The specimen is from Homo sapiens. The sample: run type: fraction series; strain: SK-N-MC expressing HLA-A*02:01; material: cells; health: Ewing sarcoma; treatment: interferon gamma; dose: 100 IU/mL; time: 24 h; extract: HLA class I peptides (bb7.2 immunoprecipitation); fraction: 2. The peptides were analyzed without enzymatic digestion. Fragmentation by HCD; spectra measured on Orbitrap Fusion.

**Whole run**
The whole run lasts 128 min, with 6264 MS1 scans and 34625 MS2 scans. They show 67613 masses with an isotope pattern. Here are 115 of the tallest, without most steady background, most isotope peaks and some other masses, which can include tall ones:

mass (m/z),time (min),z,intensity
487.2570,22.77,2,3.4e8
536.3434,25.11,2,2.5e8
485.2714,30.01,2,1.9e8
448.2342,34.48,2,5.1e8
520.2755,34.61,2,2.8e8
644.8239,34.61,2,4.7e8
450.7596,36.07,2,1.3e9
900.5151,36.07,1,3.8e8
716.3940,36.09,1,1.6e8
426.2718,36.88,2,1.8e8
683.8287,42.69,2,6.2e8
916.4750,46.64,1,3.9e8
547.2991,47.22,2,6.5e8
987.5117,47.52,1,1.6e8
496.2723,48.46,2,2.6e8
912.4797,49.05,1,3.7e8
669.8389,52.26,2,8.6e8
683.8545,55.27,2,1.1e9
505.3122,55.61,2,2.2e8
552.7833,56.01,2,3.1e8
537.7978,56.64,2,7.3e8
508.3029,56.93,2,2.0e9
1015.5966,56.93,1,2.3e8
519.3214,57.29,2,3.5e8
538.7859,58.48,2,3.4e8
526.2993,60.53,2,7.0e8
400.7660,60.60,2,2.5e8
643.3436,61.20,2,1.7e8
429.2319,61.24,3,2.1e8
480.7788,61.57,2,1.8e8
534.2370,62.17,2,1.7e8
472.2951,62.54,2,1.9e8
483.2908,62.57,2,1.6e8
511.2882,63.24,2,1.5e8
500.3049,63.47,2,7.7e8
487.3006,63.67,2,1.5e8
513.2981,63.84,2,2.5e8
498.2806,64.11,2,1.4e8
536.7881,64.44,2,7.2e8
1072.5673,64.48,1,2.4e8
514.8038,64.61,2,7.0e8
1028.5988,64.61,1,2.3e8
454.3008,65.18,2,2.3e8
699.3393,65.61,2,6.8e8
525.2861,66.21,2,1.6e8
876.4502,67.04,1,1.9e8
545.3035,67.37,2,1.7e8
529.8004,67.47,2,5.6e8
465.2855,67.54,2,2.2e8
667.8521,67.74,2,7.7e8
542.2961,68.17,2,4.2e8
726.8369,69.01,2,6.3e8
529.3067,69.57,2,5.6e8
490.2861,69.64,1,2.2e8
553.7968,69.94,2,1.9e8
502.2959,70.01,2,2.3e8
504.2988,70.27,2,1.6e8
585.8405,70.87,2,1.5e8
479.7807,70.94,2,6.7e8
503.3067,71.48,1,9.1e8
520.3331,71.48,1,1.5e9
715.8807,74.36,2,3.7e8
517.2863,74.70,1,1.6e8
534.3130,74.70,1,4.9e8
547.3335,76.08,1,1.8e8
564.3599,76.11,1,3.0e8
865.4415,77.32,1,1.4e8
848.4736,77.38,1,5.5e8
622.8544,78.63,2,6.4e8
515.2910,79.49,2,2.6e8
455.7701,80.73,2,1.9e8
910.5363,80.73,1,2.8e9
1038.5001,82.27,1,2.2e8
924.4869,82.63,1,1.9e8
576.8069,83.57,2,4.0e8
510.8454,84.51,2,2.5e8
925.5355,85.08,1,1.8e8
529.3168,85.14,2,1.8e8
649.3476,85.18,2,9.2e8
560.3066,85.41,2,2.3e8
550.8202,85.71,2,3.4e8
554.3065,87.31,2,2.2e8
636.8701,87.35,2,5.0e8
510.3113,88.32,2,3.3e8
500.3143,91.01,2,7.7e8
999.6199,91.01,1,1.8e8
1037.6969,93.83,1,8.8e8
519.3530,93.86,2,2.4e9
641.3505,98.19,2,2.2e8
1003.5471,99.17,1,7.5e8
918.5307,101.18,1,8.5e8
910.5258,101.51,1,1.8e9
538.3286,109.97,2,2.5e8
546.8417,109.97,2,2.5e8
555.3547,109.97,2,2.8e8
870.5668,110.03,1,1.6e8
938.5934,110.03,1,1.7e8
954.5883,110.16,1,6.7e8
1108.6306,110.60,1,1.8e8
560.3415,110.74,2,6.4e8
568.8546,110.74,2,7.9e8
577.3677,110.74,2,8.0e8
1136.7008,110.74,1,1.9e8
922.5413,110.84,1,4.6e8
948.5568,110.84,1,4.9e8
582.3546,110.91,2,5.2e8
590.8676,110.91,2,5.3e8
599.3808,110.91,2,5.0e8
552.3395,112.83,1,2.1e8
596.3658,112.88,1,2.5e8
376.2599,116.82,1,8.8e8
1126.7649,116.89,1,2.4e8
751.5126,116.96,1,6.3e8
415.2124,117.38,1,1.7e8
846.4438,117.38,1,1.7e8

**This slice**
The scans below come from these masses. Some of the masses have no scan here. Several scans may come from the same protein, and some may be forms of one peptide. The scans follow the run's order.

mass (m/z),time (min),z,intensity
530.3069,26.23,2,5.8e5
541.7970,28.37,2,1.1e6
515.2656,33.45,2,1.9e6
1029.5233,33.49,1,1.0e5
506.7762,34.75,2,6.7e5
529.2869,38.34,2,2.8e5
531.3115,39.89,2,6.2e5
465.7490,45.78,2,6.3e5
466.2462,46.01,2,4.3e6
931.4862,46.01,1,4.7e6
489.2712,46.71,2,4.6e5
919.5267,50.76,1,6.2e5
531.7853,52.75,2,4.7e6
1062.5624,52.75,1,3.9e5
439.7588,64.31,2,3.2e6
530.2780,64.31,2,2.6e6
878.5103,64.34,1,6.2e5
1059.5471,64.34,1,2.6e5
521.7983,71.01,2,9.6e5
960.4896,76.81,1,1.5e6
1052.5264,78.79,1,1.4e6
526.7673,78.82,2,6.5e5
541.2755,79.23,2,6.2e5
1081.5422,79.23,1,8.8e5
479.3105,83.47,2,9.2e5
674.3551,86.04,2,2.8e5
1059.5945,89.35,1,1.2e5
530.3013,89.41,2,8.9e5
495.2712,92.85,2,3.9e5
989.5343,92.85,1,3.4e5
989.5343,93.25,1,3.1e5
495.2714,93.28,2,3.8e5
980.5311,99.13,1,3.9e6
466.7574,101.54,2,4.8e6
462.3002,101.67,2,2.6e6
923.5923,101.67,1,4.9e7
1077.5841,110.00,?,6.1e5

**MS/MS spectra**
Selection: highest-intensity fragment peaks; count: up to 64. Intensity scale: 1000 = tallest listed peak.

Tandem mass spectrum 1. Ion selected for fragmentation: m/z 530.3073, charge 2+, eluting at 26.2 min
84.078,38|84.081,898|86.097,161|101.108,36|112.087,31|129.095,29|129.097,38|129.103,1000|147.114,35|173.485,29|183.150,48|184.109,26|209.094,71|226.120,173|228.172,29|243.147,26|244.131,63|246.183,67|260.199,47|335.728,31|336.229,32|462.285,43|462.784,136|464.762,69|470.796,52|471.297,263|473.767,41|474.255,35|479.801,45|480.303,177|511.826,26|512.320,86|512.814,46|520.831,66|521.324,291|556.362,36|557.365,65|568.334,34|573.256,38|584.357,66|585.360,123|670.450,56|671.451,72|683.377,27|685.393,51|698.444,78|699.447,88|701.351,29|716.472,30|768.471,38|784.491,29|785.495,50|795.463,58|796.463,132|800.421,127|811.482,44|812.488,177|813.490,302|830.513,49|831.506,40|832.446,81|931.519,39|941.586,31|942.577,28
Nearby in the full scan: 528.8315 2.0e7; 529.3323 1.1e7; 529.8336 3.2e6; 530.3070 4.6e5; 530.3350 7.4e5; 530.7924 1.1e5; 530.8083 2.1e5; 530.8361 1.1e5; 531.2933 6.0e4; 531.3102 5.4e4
Matched peaks:
260.199	y2
832.446	y7
931.519	y8
228.172	b2
471.297	b4
685.393	b6
800.421	b7
464.762	b8^2
101.108	a1
84.081	imm(K-NH3)
86.097	imm(L/I)
Interpretation: KVKDDVDKL
Match probability: 0.90
Not ruled out: none found
From: ORC ubiquitin ligase 1 (OBI1, Q5W0B1)

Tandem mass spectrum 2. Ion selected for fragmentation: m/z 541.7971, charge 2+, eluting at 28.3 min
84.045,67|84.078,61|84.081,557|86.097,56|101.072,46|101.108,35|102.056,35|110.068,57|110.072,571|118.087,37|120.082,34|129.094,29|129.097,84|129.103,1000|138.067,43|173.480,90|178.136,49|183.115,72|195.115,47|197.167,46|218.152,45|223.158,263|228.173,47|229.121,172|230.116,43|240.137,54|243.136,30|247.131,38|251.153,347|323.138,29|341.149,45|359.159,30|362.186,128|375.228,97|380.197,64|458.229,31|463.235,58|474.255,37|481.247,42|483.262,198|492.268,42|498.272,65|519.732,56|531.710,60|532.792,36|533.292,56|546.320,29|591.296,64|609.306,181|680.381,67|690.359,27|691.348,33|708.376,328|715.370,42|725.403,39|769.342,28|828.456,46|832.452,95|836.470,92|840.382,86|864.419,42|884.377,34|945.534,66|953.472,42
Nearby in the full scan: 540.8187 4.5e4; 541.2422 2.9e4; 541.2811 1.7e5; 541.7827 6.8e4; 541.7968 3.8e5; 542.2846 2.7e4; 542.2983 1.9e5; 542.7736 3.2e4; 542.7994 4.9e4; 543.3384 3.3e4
Matched peaks:
118.087	y1
247.131	y2
375.228	y3
832.452	y7
945.534	y8
251.153	b2
380.197	b3
481.247	b4
609.306	b5
708.376	b6
836.470	b7
483.262	b8^2
229.121	y2-H2O
362.186	b3-H2O
463.235	b4-H2O
591.296	b5-H2O
690.359	b6-H2O
691.348	b6-NH3
474.255	b8-H2O^2
223.158	a2
680.381	a6
532.792	precursor-H2O^2
533.292	precursor-NH3^2
228.173	int. VK
230.116	int. TQ
243.136	int. LE
341.149	int. ETQ-H2O
359.159	int. ETQ
458.229	int. ETQV
84.045	imm(E-H2O)
84.081	imm(K-NH3)
86.097	imm(L/I)
101.072	imm(Q)
101.108	imm(K)
102.056	imm(E)
110.072	imm(H)
Interpretation: HLETQVKEV
Match probability: 0.99
Not ruled out: none found
From: Leucine-rich repeat and coiled-coil domain-containing protein 1 (LRRCC1, Q9C099)

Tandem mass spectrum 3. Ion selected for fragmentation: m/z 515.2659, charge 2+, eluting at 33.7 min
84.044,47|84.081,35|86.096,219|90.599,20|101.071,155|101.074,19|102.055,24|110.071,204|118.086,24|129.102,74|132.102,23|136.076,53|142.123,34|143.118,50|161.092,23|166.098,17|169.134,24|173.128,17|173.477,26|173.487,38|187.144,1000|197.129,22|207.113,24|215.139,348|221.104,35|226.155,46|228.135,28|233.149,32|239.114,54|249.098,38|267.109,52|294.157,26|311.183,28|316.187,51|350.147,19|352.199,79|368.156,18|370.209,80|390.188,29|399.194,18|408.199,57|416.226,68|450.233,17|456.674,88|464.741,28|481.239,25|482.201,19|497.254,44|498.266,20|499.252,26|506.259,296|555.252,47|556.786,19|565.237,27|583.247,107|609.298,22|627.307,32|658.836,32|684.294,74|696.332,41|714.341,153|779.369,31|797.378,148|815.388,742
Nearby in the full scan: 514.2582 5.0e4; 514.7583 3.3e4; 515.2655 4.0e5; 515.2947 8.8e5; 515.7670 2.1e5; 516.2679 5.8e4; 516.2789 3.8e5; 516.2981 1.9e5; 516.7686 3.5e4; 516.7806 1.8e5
Matched peaks:
132.102	y1
233.149	y2
370.209	y3
499.252	y4
627.307	y5
714.341	y6
815.388	y7
408.199	y7^2
464.741	y8^2
215.139	b2
316.187	b3
797.378	b7
399.194	b7^2
352.199	y3-H2O
481.239	y4-H2O
609.298	y5-H2O
696.332	y6-H2O
197.129	b2-H2O
779.369	b7-H2O
390.188	b7-H2O^2
187.144	a2
506.259	precursor-H2O^2
221.104	int. HT-H2O
239.114	int. HT
249.098	int. EH-H2O
267.109	int. EH
350.147	int. EHT-H2O
368.156	int. EHT
482.201	int. SQEH
84.044	imm(E-H2O)
86.096	imm(L/I)
101.071	imm(Q)
102.055	imm(E)
110.071	imm(H)
Interpretation: TLTSQEHTL
Match probability: 0.99
Not ruled out: none found
From: Cytochrome b5 domain-containing protein 1 (CYB5D1, Q6P9G0)

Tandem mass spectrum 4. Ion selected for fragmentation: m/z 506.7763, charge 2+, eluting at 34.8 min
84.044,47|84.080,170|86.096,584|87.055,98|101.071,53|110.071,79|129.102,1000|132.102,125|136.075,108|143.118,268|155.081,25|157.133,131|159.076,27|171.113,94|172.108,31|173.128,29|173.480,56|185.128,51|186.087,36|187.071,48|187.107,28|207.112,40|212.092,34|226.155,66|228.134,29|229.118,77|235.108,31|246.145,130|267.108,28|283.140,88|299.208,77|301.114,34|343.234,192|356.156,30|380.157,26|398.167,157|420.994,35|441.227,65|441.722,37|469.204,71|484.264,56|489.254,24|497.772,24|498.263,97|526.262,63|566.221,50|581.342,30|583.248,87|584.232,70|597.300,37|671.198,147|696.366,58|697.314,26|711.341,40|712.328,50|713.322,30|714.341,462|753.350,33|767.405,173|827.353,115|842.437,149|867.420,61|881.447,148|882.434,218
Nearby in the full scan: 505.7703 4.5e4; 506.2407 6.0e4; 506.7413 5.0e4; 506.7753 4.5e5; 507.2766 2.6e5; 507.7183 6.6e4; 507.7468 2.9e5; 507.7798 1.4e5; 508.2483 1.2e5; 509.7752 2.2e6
Matched peaks:
132.102	y1
246.145	y2
714.341	y7
842.437	y8
171.113	b2
299.208	b3
581.342	b6
696.366	b7
767.405	b8
881.447	b9
441.227	b9^2
228.134	y2-H2O
229.118	y2-NH3
697.314	y7-NH3
143.118	a2
497.772	precursor-H2O^2
498.263	precursor-NH3^2
283.140	int. PGQ
301.114	int. GQD
398.167	int. PGQD
469.204	int. PGQDA
583.248	int. PGQDAN
84.044	imm(Q-NH3)
84.080	imm(K-NH3)
86.096	imm(L/I)
87.055	imm(N)
101.071	imm(Q)
Interpretation: GLKPGQDANL
Match probability: 0.99
Not ruled out: none found
From: Trafficking protein particle complex subunit 11 (TRAPPC11, Q7Z392)

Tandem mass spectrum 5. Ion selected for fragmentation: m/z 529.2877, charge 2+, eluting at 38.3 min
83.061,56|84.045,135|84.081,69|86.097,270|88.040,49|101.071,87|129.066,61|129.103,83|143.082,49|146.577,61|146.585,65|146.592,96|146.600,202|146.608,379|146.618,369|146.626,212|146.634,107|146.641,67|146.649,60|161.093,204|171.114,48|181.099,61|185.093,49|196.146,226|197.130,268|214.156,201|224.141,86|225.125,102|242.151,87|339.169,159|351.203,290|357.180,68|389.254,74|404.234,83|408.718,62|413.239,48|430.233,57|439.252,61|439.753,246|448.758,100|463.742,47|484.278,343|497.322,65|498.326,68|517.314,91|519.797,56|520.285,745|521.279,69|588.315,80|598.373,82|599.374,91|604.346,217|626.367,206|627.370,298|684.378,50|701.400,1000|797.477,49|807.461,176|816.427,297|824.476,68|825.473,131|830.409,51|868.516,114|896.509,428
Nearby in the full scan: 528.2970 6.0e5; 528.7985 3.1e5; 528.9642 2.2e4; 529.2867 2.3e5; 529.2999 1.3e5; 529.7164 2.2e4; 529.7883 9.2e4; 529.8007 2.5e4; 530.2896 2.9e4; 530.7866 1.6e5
Matched peaks:
389.254	y3
517.314	y4
604.346	y5
701.400	y6
351.203	y6^2
816.427	y7
408.718	y7^2
242.151	b2
357.180	b3
463.742	b8^2
684.378	y6-NH3
224.141	b2-H2O
225.125	b2-NH3
339.169	b3-H2O
101.071	a1
214.156	a2
520.285	precursor-H2O^2
84.045	imm(Q-NH3)
86.097	imm(L/I)
88.040	imm(D)
Interpretation: QLDPSQRTL
Match probability: 0.99
Not ruled out: none found
From: Zinc finger protein 300 (ZNF300, Q96RE9)

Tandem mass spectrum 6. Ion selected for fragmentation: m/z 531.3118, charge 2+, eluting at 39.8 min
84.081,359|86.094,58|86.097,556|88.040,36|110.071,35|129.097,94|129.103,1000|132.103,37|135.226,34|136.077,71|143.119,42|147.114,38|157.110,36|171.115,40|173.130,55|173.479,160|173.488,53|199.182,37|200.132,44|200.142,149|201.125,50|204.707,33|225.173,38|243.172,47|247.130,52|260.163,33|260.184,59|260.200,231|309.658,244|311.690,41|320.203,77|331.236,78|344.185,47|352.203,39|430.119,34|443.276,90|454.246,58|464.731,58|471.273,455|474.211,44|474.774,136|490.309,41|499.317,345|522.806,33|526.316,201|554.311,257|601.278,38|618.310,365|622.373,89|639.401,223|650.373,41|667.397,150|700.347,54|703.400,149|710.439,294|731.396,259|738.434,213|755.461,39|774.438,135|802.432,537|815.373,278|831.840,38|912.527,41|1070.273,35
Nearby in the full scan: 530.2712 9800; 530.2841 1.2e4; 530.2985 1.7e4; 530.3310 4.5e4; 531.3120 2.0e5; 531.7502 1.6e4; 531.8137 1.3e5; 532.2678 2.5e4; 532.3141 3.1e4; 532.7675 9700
Matched peaks:
132.103	y1
260.200	y2
331.236	y3
471.273	b4
618.310	b5
309.658	b5^2
731.396	b6
802.432	b7
243.172	y2-NH3
454.246	b4-NH3
554.311	b5-CH4SO
601.278	b5-NH3
667.397	b6-CH4SO
738.434	b7-CH4SO
912.527	b8-H2O
443.276	a4
703.400	a6
774.438	a7
499.317	precursor-CH4SO^2
522.806	precursor-NH3^2
84.081	imm(K-NH3)
86.097	imm(L/I)
Interpretation: RISNM(+15.99)IAKL
Match probability: 0.99
Not ruled out: none found
From: Checkpoint protein HUS1 (HUS1, O60921)

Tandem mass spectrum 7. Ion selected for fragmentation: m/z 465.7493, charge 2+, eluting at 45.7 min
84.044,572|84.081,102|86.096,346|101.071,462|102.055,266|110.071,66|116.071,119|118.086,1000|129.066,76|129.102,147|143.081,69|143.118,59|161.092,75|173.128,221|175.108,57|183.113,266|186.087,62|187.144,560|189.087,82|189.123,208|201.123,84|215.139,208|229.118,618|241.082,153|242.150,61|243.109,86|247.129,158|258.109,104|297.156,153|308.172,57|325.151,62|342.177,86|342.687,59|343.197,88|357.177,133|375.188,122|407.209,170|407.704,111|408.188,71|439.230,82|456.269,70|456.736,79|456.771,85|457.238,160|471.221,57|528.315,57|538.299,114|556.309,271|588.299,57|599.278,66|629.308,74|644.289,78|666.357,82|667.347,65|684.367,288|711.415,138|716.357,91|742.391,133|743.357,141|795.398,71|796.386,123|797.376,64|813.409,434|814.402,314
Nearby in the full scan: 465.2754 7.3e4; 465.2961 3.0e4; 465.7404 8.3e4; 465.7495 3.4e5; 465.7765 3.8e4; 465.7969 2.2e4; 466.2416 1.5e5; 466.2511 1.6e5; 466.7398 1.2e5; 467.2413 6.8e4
Matched peaks:
118.086	y1
247.129	y2
375.188	y3
588.299	y6
716.357	y7
215.139	b2
343.197	b3
457.238	b5
556.309	b6
684.367	b7
813.409	b8
229.118	y2-H2O
357.177	y3-H2O
439.230	b5-H2O
538.299	b6-H2O
666.357	b7-H2O
667.347	b7-NH3
795.398	b8-H2O
796.386	b8-NH3
187.144	a2
528.315	a6
186.087	int. QG
242.150	int. LQ
243.109	int. QGG
258.109	int. QE
342.177	int. QGGV
84.044	imm(E-H2O)
86.096	imm(L/I)
101.071	imm(Q)
102.055	imm(E)
Interpretation: TLQGGVQEV
Match probability: 0.99
Not ruled out: none found
From: Neurotrophin receptor-interacting factor homolog (ZNF274, Q96GC6)

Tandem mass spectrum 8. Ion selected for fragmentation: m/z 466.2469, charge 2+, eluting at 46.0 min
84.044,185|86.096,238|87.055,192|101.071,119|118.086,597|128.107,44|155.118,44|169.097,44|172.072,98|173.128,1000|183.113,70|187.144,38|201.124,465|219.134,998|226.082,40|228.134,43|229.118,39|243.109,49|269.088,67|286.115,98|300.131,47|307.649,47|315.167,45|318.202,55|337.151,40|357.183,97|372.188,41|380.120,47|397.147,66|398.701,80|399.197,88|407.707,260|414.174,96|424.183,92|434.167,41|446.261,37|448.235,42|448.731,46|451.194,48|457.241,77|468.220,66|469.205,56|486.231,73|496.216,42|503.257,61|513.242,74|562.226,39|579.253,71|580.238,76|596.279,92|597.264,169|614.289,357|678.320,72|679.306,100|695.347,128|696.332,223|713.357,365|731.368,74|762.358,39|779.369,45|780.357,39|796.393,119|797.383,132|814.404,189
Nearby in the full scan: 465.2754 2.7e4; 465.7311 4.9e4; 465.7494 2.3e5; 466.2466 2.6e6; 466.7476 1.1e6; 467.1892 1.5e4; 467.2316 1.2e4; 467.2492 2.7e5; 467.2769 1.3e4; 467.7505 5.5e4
Matched peaks:
118.086	y1
219.134	y2
318.202	y3
446.261	y4
731.368	y7
201.124	b2
315.167	b3
372.188	b4
486.231	b5
614.289	b6
713.357	b7
814.404	b8
183.113	b2-H2O
468.220	b5-H2O
469.205	b5-NH3
596.279	b6-H2O
597.264	b6-NH3
695.347	b7-H2O
696.332	b7-NH3
796.393	b8-H2O
797.383	b8-NH3
173.128	a2
457.241	precursor-H2O^2
172.072	int. NG
228.134	int. LN
243.109	int. NQ
286.115	int. NGN
300.131	int. GNQ
399.197	int. LNGN
414.174	int. NGNQ
84.044	imm(Q-NH3)
86.096	imm(L/I)
87.055	imm(N)
101.071	imm(Q)
Interpretation: SLNGNQVTV
Match probability: 0.99
Not ruled out: none found
From: Glutamine and serine-rich protein 1 (QSER1, Q2KHR3)

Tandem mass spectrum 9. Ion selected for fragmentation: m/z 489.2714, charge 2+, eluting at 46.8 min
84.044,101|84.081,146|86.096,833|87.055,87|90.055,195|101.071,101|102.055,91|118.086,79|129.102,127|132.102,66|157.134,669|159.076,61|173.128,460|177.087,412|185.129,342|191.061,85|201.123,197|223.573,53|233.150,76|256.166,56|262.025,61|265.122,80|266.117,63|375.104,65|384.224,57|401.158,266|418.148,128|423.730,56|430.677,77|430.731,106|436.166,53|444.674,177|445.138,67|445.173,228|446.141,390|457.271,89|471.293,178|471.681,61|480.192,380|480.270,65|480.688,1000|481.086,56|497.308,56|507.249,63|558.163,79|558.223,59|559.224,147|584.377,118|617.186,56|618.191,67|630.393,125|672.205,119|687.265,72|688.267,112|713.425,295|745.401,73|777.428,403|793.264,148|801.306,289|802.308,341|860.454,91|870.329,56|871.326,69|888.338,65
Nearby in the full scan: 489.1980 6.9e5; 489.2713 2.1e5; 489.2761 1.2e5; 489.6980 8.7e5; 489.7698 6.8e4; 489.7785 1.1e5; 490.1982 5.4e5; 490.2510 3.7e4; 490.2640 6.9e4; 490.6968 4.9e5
Matched peaks:
118.086	y1
265.122	y2
507.249	y4
471.293	b5
584.377	b6
713.425	b7
860.454	b8
430.731	b8^2
201.123	y2-CH4SO
457.271	precursor-CH4SO^2
480.270	precursor-H2O^2
84.044	imm(E-H2O)
84.081	imm(K-NH3)
86.096	imm(L/I)
102.055	imm(E)
Interpretation: KATGIIEM(+15.99)V
Match probability: 0.99
Not ruled out: none found
From: Myomesin-2 (MYOM2, P54296)

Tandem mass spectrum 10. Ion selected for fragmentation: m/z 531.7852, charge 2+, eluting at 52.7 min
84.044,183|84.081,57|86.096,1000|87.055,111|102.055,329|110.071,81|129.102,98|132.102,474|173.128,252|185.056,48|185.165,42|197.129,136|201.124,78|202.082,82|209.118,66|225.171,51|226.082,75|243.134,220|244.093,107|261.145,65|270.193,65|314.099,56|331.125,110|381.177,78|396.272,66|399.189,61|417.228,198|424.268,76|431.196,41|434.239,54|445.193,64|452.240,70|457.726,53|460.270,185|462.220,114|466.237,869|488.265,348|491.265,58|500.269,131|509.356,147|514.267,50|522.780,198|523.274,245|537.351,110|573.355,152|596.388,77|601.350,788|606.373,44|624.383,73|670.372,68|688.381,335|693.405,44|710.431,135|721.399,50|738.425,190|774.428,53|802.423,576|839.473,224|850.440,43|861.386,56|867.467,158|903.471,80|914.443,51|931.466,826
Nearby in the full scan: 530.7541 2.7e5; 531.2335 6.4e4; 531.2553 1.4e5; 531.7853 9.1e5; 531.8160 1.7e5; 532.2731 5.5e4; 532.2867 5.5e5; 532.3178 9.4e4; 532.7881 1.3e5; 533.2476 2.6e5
Matched peaks:
132.102	y1
261.145	y2
462.220	y4
270.193	b2
417.228	b3
488.265	b4
601.350	b5
688.381	b6
802.423	b7
931.466	b8
466.237	b8^2
243.134	y2-H2O
445.193	y4-NH3
424.268	b4-CH4SO
537.351	b5-CH4SO
624.383	b6-CH4SO
670.372	b6-H2O
738.425	b7-CH4SO
867.467	b8-CH4SO
914.443	b8-NH3
457.726	b8-NH3^2
460.270	a4
573.355	a5
774.428	a7
903.471	a8
522.780	precursor-H2O^2
523.274	precursor-NH3^2
173.128	int. LS-CO
201.124	int. LS
202.082	int. SN
226.082	int. NE-H2O
244.093	int. NE
331.125	int. SNE
84.044	imm(E-H2O)
86.096	imm(L/I)
87.055	imm(N)
102.055	imm(E)
Interpretation: RLM(+15.99)ALSNEI
Match probability: 0.99
Not ruled out: none found
From: Myomesin-2 (MYOM2, P54296)

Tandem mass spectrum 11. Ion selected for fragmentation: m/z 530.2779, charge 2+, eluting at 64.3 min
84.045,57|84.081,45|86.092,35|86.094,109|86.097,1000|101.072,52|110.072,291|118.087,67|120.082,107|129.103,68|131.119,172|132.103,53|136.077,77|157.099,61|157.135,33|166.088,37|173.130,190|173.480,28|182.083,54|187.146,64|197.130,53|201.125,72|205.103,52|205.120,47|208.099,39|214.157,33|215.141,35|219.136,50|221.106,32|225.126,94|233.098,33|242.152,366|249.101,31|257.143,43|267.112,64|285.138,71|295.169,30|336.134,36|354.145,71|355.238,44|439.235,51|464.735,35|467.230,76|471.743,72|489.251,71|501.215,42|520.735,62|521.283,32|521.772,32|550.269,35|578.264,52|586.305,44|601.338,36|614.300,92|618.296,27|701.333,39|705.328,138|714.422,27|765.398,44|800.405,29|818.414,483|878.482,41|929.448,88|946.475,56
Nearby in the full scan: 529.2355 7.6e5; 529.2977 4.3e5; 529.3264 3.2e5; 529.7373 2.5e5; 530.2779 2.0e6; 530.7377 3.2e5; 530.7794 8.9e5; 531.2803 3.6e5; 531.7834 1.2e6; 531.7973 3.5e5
Matched peaks:
118.087	y1
205.120	y2
489.251	y4
618.296	y5
705.328	y6
818.414	y7
946.475	y8
242.152	b2
355.238	b3
471.743	b8^2
800.405	y7-H2O
929.448	y8-NH3
464.735	y8-H2O^2
225.126	b2-NH3
214.157	a2
521.283	precursor-H2O^2
521.772	precursor-NH3^2
173.130	int. LS-CO
201.125	int. LS
249.101	int. EH-H2O
257.143	int. HF-CO
267.112	int. EH
285.138	int. HF
336.134	int. SEH-H2O
354.145	int. SEH
467.230	int. LSEH
501.215	int. SEHF
84.045	imm(E-H2O)
86.097	imm(L/I)
101.072	imm(Q)
110.072	imm(H)
120.082	imm(F)
Interpretation: IQLSEHFSV
Match probability: 0.99
Not ruled out: none found
From: Myomesin-2 (MYOM2, P54296)

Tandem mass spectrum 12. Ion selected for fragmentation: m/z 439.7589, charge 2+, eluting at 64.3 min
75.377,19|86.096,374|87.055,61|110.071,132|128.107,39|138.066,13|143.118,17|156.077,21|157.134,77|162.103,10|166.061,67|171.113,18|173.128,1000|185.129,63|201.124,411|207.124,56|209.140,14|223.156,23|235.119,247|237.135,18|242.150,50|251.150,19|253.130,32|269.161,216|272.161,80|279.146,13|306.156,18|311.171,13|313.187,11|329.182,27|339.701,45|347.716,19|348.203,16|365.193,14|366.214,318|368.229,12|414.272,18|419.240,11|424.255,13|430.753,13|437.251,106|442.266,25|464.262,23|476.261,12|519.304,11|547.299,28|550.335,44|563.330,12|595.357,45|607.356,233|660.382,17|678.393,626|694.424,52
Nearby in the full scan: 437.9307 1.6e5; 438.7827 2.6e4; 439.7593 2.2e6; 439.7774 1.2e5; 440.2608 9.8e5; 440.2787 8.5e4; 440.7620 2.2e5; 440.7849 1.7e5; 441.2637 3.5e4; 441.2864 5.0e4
Matched peaks:
269.161	y2
366.214	y3
437.251	y4
550.335	y5
607.356	y6
678.393	y7
339.701	y7^2
201.124	b2
272.161	b3
329.182	b4
442.266	b5
251.150	y2-H2O
348.203	y3-H2O
419.240	y4-H2O
311.171	b4-H2O
424.255	b5-H2O
173.128	a2
414.272	a5
430.753	precursor-H2O^2
143.118	int. GL-CO
157.134	int. LA-CO
171.113	int. GL
185.129	int. LA
207.124	int. PH-CO
235.119	int. PH
242.150	int. LAG
306.156	int. APH
313.187	int. AGLA
86.096	imm(L/I)
110.071	imm(H)
Interpretation: SLAGLAPHI
Match probability: 0.99
Not ruled out: none found
From: CCR4-NOT transcription complex subunit 1 (CNOT1, A5YKK6)

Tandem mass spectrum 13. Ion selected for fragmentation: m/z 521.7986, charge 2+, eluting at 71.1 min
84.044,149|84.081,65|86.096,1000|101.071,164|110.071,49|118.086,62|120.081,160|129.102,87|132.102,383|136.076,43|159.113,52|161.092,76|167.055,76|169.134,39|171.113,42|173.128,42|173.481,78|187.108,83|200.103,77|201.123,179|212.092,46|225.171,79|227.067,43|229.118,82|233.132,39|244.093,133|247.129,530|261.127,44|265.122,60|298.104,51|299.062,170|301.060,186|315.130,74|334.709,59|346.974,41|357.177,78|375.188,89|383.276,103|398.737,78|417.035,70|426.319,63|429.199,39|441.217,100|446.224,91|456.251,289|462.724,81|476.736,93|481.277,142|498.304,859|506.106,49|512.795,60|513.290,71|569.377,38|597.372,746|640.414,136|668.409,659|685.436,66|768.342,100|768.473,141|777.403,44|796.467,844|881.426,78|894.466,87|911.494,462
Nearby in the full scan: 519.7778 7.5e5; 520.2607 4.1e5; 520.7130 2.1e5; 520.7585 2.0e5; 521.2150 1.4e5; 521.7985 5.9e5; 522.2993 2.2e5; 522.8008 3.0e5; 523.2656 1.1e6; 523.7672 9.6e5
Matched peaks:
132.102	y1
247.129	y2
375.188	y3
446.224	y4
383.276	b3
498.304	b4
597.372	b5
668.409	b6
334.709	b6^2
796.467	b7
398.737	b7^2
911.494	b8
456.251	b8^2
229.118	y2-H2O
357.177	y3-H2O
429.199	y4-NH3
481.277	b4-NH3
894.466	b8-NH3
569.377	a5
640.414	a6
768.473	a7
512.795	precursor-H2O^2
513.290	precursor-NH3^2
171.113	int. VA
200.103	int. AQ
244.093	int. QD
315.130	int. AQD
84.044	imm(Q-NH3)
86.096	imm(L/I)
101.071	imm(Q)
Interpretation: RILDVAQDL
Match probability: 0.99
Not ruled out: none found
From: CCR4-NOT transcription complex subunit 1 (CNOT1, A5YKK6)

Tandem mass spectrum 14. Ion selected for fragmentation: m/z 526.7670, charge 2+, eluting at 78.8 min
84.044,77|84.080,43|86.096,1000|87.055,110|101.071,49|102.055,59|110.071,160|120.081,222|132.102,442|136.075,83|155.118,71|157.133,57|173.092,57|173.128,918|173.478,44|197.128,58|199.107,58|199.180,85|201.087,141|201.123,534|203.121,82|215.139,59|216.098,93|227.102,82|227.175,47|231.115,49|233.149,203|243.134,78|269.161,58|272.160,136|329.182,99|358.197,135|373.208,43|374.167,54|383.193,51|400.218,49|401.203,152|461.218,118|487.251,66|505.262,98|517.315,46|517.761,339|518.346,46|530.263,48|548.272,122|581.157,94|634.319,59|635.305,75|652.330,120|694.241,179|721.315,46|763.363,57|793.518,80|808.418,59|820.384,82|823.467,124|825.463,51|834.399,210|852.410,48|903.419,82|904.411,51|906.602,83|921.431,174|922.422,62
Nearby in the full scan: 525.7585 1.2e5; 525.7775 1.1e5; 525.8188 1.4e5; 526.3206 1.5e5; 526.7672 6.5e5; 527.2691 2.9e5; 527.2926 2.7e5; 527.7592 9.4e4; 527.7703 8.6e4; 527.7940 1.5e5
Matched peaks:
132.102	y1
233.149	y2
505.262	y5
652.330	y6
852.410	y8
201.123	b2
272.160	b3
401.203	b4
548.272	b5
635.305	b6
820.384	b8
921.431	b9
215.139	y2-H2O
329.182	y3-H2O
400.218	y4-H2O
487.251	y5-H2O
634.319	y6-H2O
763.363	y7-H2O
834.399	y8-H2O
383.193	b4-H2O
530.263	b5-H2O
903.419	b9-H2O
904.411	b9-NH3
173.128	a2
373.208	a4
517.761	precursor-H2O^2
173.092	int. AE-CO
201.087	int. AE
216.098	int. NT
374.167	int. SANT
84.044	imm(E-H2O)
86.096	imm(L/I)
87.055	imm(N)
102.055	imm(E)
120.081	imm(F)
Interpretation: SLAEFSANTL
Match probability: 0.99
Not ruled out: none found
From: Zinc finger protein 40 (HIVEP1, P15822)

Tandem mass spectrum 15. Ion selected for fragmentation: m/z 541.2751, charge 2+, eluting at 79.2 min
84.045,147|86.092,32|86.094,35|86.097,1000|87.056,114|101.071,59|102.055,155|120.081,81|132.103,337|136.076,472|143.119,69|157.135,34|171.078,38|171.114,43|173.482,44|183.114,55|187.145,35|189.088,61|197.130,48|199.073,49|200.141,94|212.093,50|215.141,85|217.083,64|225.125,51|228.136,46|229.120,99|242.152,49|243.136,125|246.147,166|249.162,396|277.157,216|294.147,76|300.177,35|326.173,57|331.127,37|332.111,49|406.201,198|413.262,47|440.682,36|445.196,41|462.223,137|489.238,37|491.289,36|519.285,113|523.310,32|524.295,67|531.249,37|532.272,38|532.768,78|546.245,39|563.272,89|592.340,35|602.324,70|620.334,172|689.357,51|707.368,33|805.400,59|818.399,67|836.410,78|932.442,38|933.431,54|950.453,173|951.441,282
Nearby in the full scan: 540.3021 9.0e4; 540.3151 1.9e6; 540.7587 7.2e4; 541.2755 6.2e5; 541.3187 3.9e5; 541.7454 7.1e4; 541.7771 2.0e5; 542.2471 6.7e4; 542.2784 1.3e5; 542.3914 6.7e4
Matched peaks:
132.103	y1
246.147	y2
462.223	y4
563.272	y5
805.400	y7
277.157	b2
406.201	b3
519.285	b4
620.334	b5
707.368	b6
836.410	b7
950.453	b8
228.136	y2-H2O
229.120	y2-NH3
445.196	y4-NH3
546.245	y5-NH3
602.324	b5-H2O
689.357	b6-H2O
818.399	b7-H2O
932.442	b8-H2O
933.431	b8-NH3
249.162	a2
491.289	a4
592.340	a5
532.272	precursor-H2O^2
532.768	precursor-NH3^2
171.078	int. TS-H2O
187.145	int. LT-CO
189.088	int. TS
197.130	int. LT-H2O
199.073	int. SE-H2O
215.141	int. LT
217.083	int. SE
225.125	int. LE-H2O
243.136	int. LE
331.127	int. SEN
84.045	imm(E-H2O)
86.097	imm(L/I)
87.056	imm(N)
102.055	imm(E)
136.076	imm(Y)
Interpretation: YLELTSENL
Match probability: 0.99
Not ruled out: none found
From: Checkpoint protein HUS1 (HUS1, O60921)

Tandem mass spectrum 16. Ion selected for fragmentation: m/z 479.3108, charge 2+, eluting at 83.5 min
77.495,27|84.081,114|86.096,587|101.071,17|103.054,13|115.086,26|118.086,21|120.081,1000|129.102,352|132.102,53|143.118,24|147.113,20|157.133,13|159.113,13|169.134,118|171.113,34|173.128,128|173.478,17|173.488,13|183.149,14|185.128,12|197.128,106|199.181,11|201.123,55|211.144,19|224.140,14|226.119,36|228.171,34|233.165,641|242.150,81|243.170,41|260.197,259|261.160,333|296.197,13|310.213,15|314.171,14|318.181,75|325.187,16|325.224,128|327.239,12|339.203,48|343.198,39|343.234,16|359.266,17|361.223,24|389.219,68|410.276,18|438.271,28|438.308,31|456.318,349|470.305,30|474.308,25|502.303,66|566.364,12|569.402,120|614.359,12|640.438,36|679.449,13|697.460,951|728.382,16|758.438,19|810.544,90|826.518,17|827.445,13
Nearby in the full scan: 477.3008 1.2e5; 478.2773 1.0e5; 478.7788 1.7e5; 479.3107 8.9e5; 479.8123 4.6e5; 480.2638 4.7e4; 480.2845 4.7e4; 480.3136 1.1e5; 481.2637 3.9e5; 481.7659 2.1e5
Matched peaks:
132.102	y1
260.197	y2
359.266	y3
456.318	y4
569.402	y5
640.438	y6
697.460	y7
810.544	y8
261.160	b2
318.181	b3
389.219	b4
502.303	b5
826.518	b8
243.170	y2-NH3
438.308	y4-H2O
233.165	a2
361.223	a4
474.308	a5
470.305	precursor-H2O^2
143.118	int. LG-CO
157.133	int. AL-CO
169.134	int. PV-CO
171.113	int. LG
183.149	int. LP-CO
185.128	int. AL
197.128	int. PV
211.144	int. LP
228.171	int. VK
242.150	int. LGA
310.213	int. LPV
325.224	int. PVK
339.203	int. GALP
84.081	imm(K-NH3)
86.096	imm(L/I)
120.081	imm(F)
Interpretation: FLGALPVKL
Match probability: 0.99
Not ruled out: none found
From: Neurotrophin receptor-interacting factor homolog (ZNF274, Q96GC6)

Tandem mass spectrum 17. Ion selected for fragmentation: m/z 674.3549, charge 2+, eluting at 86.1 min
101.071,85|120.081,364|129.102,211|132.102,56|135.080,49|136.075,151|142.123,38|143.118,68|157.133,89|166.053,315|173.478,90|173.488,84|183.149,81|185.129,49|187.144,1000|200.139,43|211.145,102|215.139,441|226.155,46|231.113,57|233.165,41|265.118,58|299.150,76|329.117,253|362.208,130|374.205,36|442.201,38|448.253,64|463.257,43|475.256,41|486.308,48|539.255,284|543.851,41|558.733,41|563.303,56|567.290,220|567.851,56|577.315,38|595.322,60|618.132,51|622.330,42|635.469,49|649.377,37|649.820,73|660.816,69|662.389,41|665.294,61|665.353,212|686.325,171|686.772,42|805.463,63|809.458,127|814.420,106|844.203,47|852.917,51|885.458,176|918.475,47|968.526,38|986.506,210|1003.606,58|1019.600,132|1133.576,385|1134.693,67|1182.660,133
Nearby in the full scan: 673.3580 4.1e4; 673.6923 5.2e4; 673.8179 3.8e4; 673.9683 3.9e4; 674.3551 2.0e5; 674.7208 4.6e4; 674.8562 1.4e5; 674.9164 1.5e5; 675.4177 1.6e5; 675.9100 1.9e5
Matched peaks:
166.053	y1
329.117	y2
442.201	y3
539.255	y4
686.325	y5
814.420	y6
885.458	y7
986.506	y8
1133.576	y9
567.290	y9^2
215.139	b2
362.208	b3
463.257	b4
662.389	b6
809.458	b7
1019.600	b9
1182.660	b10
265.118	y2-CH4SO
475.256	y4-CH4SO
622.330	y5-CH4SO
187.144	a2
665.353	precursor-H2O^2
183.149	int. PL-CO
200.139	int. AK
211.145	int. PL
448.253	int. FTAK
486.308	int. KFPL
120.081	imm(F)
136.075	imm(Y)
Interpretation: TLFTAKFPLYM(+15.99)
Match probability: 0.99
Not ruled out: none found
From: Rab GTPase-activating protein 1 (RABGAP1, Q9Y3P9)

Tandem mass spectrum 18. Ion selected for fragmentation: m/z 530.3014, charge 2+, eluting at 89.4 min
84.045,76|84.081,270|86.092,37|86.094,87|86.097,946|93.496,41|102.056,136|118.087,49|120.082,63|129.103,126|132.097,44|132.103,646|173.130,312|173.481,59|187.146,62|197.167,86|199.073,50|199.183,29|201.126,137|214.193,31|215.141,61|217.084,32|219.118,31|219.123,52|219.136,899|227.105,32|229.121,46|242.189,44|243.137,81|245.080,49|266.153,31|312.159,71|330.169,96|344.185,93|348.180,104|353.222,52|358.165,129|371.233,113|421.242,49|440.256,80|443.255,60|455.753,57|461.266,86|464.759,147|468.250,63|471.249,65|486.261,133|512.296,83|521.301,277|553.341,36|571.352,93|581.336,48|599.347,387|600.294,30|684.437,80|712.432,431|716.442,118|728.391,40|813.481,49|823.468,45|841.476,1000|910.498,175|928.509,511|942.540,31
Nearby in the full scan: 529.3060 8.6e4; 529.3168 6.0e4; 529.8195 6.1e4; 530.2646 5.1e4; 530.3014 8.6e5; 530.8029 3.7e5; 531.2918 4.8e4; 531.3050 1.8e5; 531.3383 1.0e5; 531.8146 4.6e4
Matched peaks:
132.103	y1
219.136	y2
348.180	y3
461.266	y4
242.189	b2
371.233	b3
486.261	b4
599.347	b5
712.432	b6
841.476	b7
421.242	b7^2
928.509	b8
464.759	b8^2
201.126	y2-H2O
330.169	y3-H2O
443.255	y4-H2O
353.222	b3-H2O
468.250	b4-H2O
581.336	b5-H2O
823.468	b7-H2O
910.498	b8-H2O
455.753	b8-H2O^2
214.193	a2
571.352	a5
684.437	a6
813.481	a7
521.301	precursor-H2O^2
199.073	int. ES-H2O
215.141	int. LE-CO
217.084	int. ES
229.121	int. DI
243.137	int. LE
245.080	int. ED
358.165	int. LED
471.249	int. LEDI
84.045	imm(E-H2O)
84.081	imm(K-NH3)
86.097	imm(L/I)
102.056	imm(E)
Interpretation: KLEDILESI
Match probability: 0.99
Not ruled out: none found
From: Transmembrane emp24 domain-containing protein 5 (TMED5, Q9Y3A6)

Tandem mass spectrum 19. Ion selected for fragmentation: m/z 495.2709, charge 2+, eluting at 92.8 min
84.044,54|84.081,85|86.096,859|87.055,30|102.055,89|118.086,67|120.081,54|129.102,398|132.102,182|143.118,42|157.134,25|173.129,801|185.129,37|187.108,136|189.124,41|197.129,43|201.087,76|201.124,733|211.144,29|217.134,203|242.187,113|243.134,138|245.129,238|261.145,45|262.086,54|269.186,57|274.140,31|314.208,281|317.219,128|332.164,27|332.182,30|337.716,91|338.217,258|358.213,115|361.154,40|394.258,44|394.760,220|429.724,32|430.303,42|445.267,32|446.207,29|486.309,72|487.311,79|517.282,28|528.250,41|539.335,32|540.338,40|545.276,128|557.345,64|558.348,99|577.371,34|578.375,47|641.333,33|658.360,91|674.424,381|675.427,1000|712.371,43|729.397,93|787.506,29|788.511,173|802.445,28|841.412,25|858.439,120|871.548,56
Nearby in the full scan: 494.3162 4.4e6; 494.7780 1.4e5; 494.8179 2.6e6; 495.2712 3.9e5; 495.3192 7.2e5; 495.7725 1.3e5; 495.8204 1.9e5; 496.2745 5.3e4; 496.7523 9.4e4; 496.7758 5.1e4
Matched peaks:
132.102	y1
261.145	y2
332.182	y3
445.267	y4
185.129	b2
332.164	b3
446.207	b4
545.276	b5
658.360	b6
729.397	b7
858.439	b8
243.134	y2-H2O
528.250	b5-NH3
641.333	b6-NH3
712.371	b7-NH3
841.412	b8-NH3
157.134	a2
517.282	a5
361.154	int. M(+15.99)NV
84.044	imm(E-H2O)
86.096	imm(L/I)
87.055	imm(N)
102.055	imm(E)
Interpretation: AIM(+15.99)NVLAEL
Match probability: 0.99
Not ruled out: none found
From: CCR4-NOT transcription complex subunit 1 (CNOT1, A5YKK6)
Likely interfering peptide: SLLPFLKAV (2+, m/z 494.32): y1 118.086, y2 189.124, b2 201.124, b3 314.208, y3 317.219, y4 430.303, y5 577.371, y6 674.424, y7 787.506

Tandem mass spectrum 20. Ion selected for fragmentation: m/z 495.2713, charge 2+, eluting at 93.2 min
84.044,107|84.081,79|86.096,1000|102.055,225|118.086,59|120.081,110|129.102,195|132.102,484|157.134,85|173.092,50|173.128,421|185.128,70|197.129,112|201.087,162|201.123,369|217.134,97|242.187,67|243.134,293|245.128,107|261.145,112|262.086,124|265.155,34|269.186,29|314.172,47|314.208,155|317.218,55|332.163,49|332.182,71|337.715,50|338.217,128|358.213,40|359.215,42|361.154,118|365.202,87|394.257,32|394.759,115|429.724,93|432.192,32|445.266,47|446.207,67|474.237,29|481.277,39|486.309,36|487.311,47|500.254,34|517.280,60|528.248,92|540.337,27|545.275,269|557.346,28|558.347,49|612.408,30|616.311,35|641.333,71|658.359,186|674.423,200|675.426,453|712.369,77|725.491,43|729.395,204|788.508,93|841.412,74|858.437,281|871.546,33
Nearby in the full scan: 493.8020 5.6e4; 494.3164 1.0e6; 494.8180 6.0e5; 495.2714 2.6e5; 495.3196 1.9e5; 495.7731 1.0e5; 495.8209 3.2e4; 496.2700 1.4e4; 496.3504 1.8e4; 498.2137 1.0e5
The same precursor as scan 19 and at about the same time. The peaks in common include scan 19's b5, b6, b7, b8, y1, y2, y3 and y4.
Matched peaks:
132.102	y1
261.145	y2
332.182	y3
445.266	y4
185.128	b2
332.163	b3
446.207	b4
545.275	b5
658.359	b6
729.395	b7
858.437	b8
243.134	y2-H2O
314.172	y3-H2O
481.277	b5-CH4SO
528.248	b5-NH3
641.333	b6-NH3
712.369	b7-NH3
841.412	b8-NH3
157.134	a2
517.280	a5
173.092	int. AE-CO
201.087	int. AE
262.086	int. M(+15.99)N
361.154	int. M(+15.99)NV
474.237	int. IM(+15.99)NV
84.044	imm(E-H2O)
86.096	imm(L/I)
102.055	imm(E)
Interpretation: AIM(+15.99)NVLAEL
Match probability: 0.99
Not ruled out: none found
From: CCR4-NOT transcription complex subunit 1 (CNOT1, A5YKK6)

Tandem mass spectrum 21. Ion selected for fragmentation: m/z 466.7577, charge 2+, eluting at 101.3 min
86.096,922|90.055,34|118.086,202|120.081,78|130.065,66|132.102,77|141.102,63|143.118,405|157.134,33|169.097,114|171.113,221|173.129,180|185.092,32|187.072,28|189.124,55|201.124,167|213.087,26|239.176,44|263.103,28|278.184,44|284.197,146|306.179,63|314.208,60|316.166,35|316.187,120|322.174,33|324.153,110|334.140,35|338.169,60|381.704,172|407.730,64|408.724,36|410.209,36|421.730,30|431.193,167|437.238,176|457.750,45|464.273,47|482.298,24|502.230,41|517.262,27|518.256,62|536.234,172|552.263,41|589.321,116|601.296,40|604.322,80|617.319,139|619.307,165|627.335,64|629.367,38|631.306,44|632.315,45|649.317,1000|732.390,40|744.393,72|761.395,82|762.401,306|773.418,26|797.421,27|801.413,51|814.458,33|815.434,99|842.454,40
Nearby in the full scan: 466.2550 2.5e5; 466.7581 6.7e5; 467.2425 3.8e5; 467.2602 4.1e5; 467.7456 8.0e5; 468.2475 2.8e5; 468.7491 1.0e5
Matched peaks:
118.086	y1
189.124	y2
619.307	y6
732.390	y7
201.124	b2
314.208	b3
482.298	b5
629.367	b6
744.393	b7
815.434	b8
171.113	y2-H2O
601.296	y6-H2O
797.421	b8-H2O
173.129	a2
457.750	precursor-H2O^2
316.166	int. PAF
334.140	int. AFD
431.193	int. PAFD
502.230	int. PAFDA
86.096	imm(L/I)
120.081	imm(F)
Interpretation: SLLPAFDAV
Match probability: 0.99
Not ruled out: none found
From: 2'-5'-oligoadenylate synthase 3 (OAS3, Q9Y6K5)

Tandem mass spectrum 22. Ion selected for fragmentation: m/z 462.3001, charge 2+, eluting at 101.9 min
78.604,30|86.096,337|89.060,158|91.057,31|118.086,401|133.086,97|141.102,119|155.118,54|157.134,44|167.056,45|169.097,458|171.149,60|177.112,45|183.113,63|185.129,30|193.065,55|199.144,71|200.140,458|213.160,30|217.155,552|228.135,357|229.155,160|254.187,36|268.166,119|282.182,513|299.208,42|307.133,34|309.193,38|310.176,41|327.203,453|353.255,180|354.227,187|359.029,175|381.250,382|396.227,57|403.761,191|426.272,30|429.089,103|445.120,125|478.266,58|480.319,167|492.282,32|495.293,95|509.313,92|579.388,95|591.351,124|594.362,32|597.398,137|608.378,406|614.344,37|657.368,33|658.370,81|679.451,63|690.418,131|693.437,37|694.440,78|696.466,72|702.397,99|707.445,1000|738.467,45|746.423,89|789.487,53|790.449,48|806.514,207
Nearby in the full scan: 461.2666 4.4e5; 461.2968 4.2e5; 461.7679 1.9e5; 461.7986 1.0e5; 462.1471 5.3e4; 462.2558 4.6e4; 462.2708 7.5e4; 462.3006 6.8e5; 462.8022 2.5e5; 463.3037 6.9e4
Matched peaks:
118.086	y1
217.155	y2
597.398	y6
696.466	y7
228.135	b2
327.203	b3
495.293	b5
608.378	b6
707.445	b7
806.514	b8
199.144	y2-H2O
309.193	b3-H2O
310.176	b3-NH3
478.266	b5-NH3
591.351	b6-NH3
690.418	b7-NH3
789.487	b8-NH3
200.140	a2
299.208	a3
679.451	a7
141.102	int. PA-CO
157.134	int. AL-CO
169.097	int. PA
185.129	int. AL
213.160	int. LV
268.166	int. VPA
282.182	int. PAL
381.250	int. LVPA
480.319	int. PALVV
86.096	imm(L/I)
Interpretation: NLVPALVVV
Match probability: 0.99
Not ruled out: none found
From: Trafficking protein particle complex subunit 11 (TRAPPC11, Q7Z392)

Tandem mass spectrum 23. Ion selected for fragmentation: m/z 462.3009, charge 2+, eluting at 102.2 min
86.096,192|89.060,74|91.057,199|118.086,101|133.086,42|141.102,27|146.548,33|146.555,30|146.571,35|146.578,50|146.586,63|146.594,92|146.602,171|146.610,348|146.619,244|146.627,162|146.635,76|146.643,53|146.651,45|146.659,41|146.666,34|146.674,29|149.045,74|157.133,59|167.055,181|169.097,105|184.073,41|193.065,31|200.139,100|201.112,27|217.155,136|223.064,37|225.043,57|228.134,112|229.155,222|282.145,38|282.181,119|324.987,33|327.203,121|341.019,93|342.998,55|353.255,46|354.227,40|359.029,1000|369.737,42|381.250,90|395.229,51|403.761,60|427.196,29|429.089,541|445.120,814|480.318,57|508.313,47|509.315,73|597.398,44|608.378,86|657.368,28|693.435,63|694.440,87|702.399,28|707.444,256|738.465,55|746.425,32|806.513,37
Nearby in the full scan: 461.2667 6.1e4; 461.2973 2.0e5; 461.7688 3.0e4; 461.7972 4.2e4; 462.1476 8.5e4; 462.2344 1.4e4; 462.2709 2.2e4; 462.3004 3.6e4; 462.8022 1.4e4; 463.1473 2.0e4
The same precursor as scan 22 and at about the same time. Shared peaks include that scan's b2, b3, b6, b7, b8, y1, y2 and y6.
Matched peaks:
118.086	y1
217.155	y2
597.398	y6
228.134	b2
327.203	b3
608.378	b6
707.444	b7
806.513	b8
200.139	a2
86.096	imm(L/I)
Interpretation: NLVPALVVV
Match probability: 0.99
Not ruled out: none found
From: Trafficking protein particle complex subunit 11 (TRAPPC11, Q7Z392)

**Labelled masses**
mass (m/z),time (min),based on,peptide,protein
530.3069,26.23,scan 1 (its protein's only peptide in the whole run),KVKDDVDKL,OBI1 (rests on one peptide)
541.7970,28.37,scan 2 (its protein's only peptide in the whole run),HLETQVKEV,LRRCC1 (rests on one peptide)
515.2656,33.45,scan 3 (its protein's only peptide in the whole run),TLTSQEHTL,CYB5D1 (rests on one peptide)
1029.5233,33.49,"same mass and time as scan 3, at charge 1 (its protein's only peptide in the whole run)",TLTSQEHTL,CYB5D1 (rests on one peptide)
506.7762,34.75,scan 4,GLKPGQDANL,TRAPPC11
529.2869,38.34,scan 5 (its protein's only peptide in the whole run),QLDPSQRTL,ZNF300 (rests on one peptide)
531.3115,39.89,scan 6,RISNM(+15.99)IAKL,HUS1
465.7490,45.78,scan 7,TLQGGVQEV,ZNF274
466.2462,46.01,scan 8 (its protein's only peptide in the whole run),SLNGNQVTV,QSER1 (rests on one peptide)
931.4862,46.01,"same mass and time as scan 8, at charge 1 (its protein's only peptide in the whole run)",SLNGNQVTV,QSER1 (rests on one peptide)
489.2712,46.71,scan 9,KATGIIEM(+15.99)V,MYOM2
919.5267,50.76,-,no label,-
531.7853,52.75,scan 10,RLM(+15.99)ALSNEI,MYOM2
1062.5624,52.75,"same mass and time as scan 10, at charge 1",RLM(+15.99)ALSNEI,MYOM2
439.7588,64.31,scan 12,SLAGLAPHI,CNOT1
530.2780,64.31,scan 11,IQLSEHFSV,MYOM2
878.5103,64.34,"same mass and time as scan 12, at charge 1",SLAGLAPHI,CNOT1
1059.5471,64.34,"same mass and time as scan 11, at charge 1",IQLSEHFSV,MYOM2
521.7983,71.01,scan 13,RILDVAQDL,CNOT1
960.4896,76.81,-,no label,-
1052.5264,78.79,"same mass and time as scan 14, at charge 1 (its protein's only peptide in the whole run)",SLAEFSANTL,HIVEP1 (rests on one peptide)
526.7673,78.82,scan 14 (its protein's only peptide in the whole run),SLAEFSANTL,HIVEP1 (rests on one peptide)
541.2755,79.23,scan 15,YLELTSENL,HUS1
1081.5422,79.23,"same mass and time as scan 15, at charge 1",YLELTSENL,HUS1
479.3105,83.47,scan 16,FLGALPVKL,ZNF274
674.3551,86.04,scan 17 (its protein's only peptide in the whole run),TLFTAKFPLYM(+15.99),RABGAP1 (rests on one peptide)
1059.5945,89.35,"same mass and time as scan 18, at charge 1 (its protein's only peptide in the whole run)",KLEDILESI,TMED5 (rests on one peptide)
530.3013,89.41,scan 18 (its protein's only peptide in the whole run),KLEDILESI,TMED5 (rests on one peptide)
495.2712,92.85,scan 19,AIM(+15.99)NVLAEL,CNOT1
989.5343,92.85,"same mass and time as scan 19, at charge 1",AIM(+15.99)NVLAEL,CNOT1
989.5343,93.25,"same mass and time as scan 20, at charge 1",AIM(+15.99)NVLAEL,CNOT1
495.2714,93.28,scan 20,AIM(+15.99)NVLAEL,CNOT1
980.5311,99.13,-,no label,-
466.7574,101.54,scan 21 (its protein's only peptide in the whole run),SLLPAFDAV,OAS3 (rests on one peptide)
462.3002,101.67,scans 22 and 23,NLVPALVVV,TRAPPC11
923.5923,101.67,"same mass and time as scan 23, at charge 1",NLVPALVVV,TRAPPC11
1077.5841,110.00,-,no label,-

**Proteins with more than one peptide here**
- Scans 4, 22 and 23: 2 peptides of Trafficking protein particle complex subunit 11 (TRAPPC11, Q7Z392). These scans cover residues 91-99 and 792-801 of its 1133 residues.
- Scans 6 and 15: 2 peptides of Checkpoint protein HUS1 (HUS1, O60921). These scans cover residues 18-26 and 80-88 of its 280 residues.
- Scans 7 and 16: 2 peptides of Neurotrophin receptor-interacting factor homolog (ZNF274, Q96GC6). These scans cover residues 209-217 and 370-378 of its 653 residues.
- Scans 9, 10 and 11: 3 peptides of Myomesin-2 (MYOM2, P54296). These scans cover residues 1003-1011, 1068-1076 and 1385-1393 of its 1465 residues.
- Scans 12, 13, 19 and 20: 3 peptides of CCR4-NOT transcription complex subunit 1 (CNOT1, A5YKK6). These scans cover residues 559-567, 1261-1269 and 1366-1374 of its 2376 residues.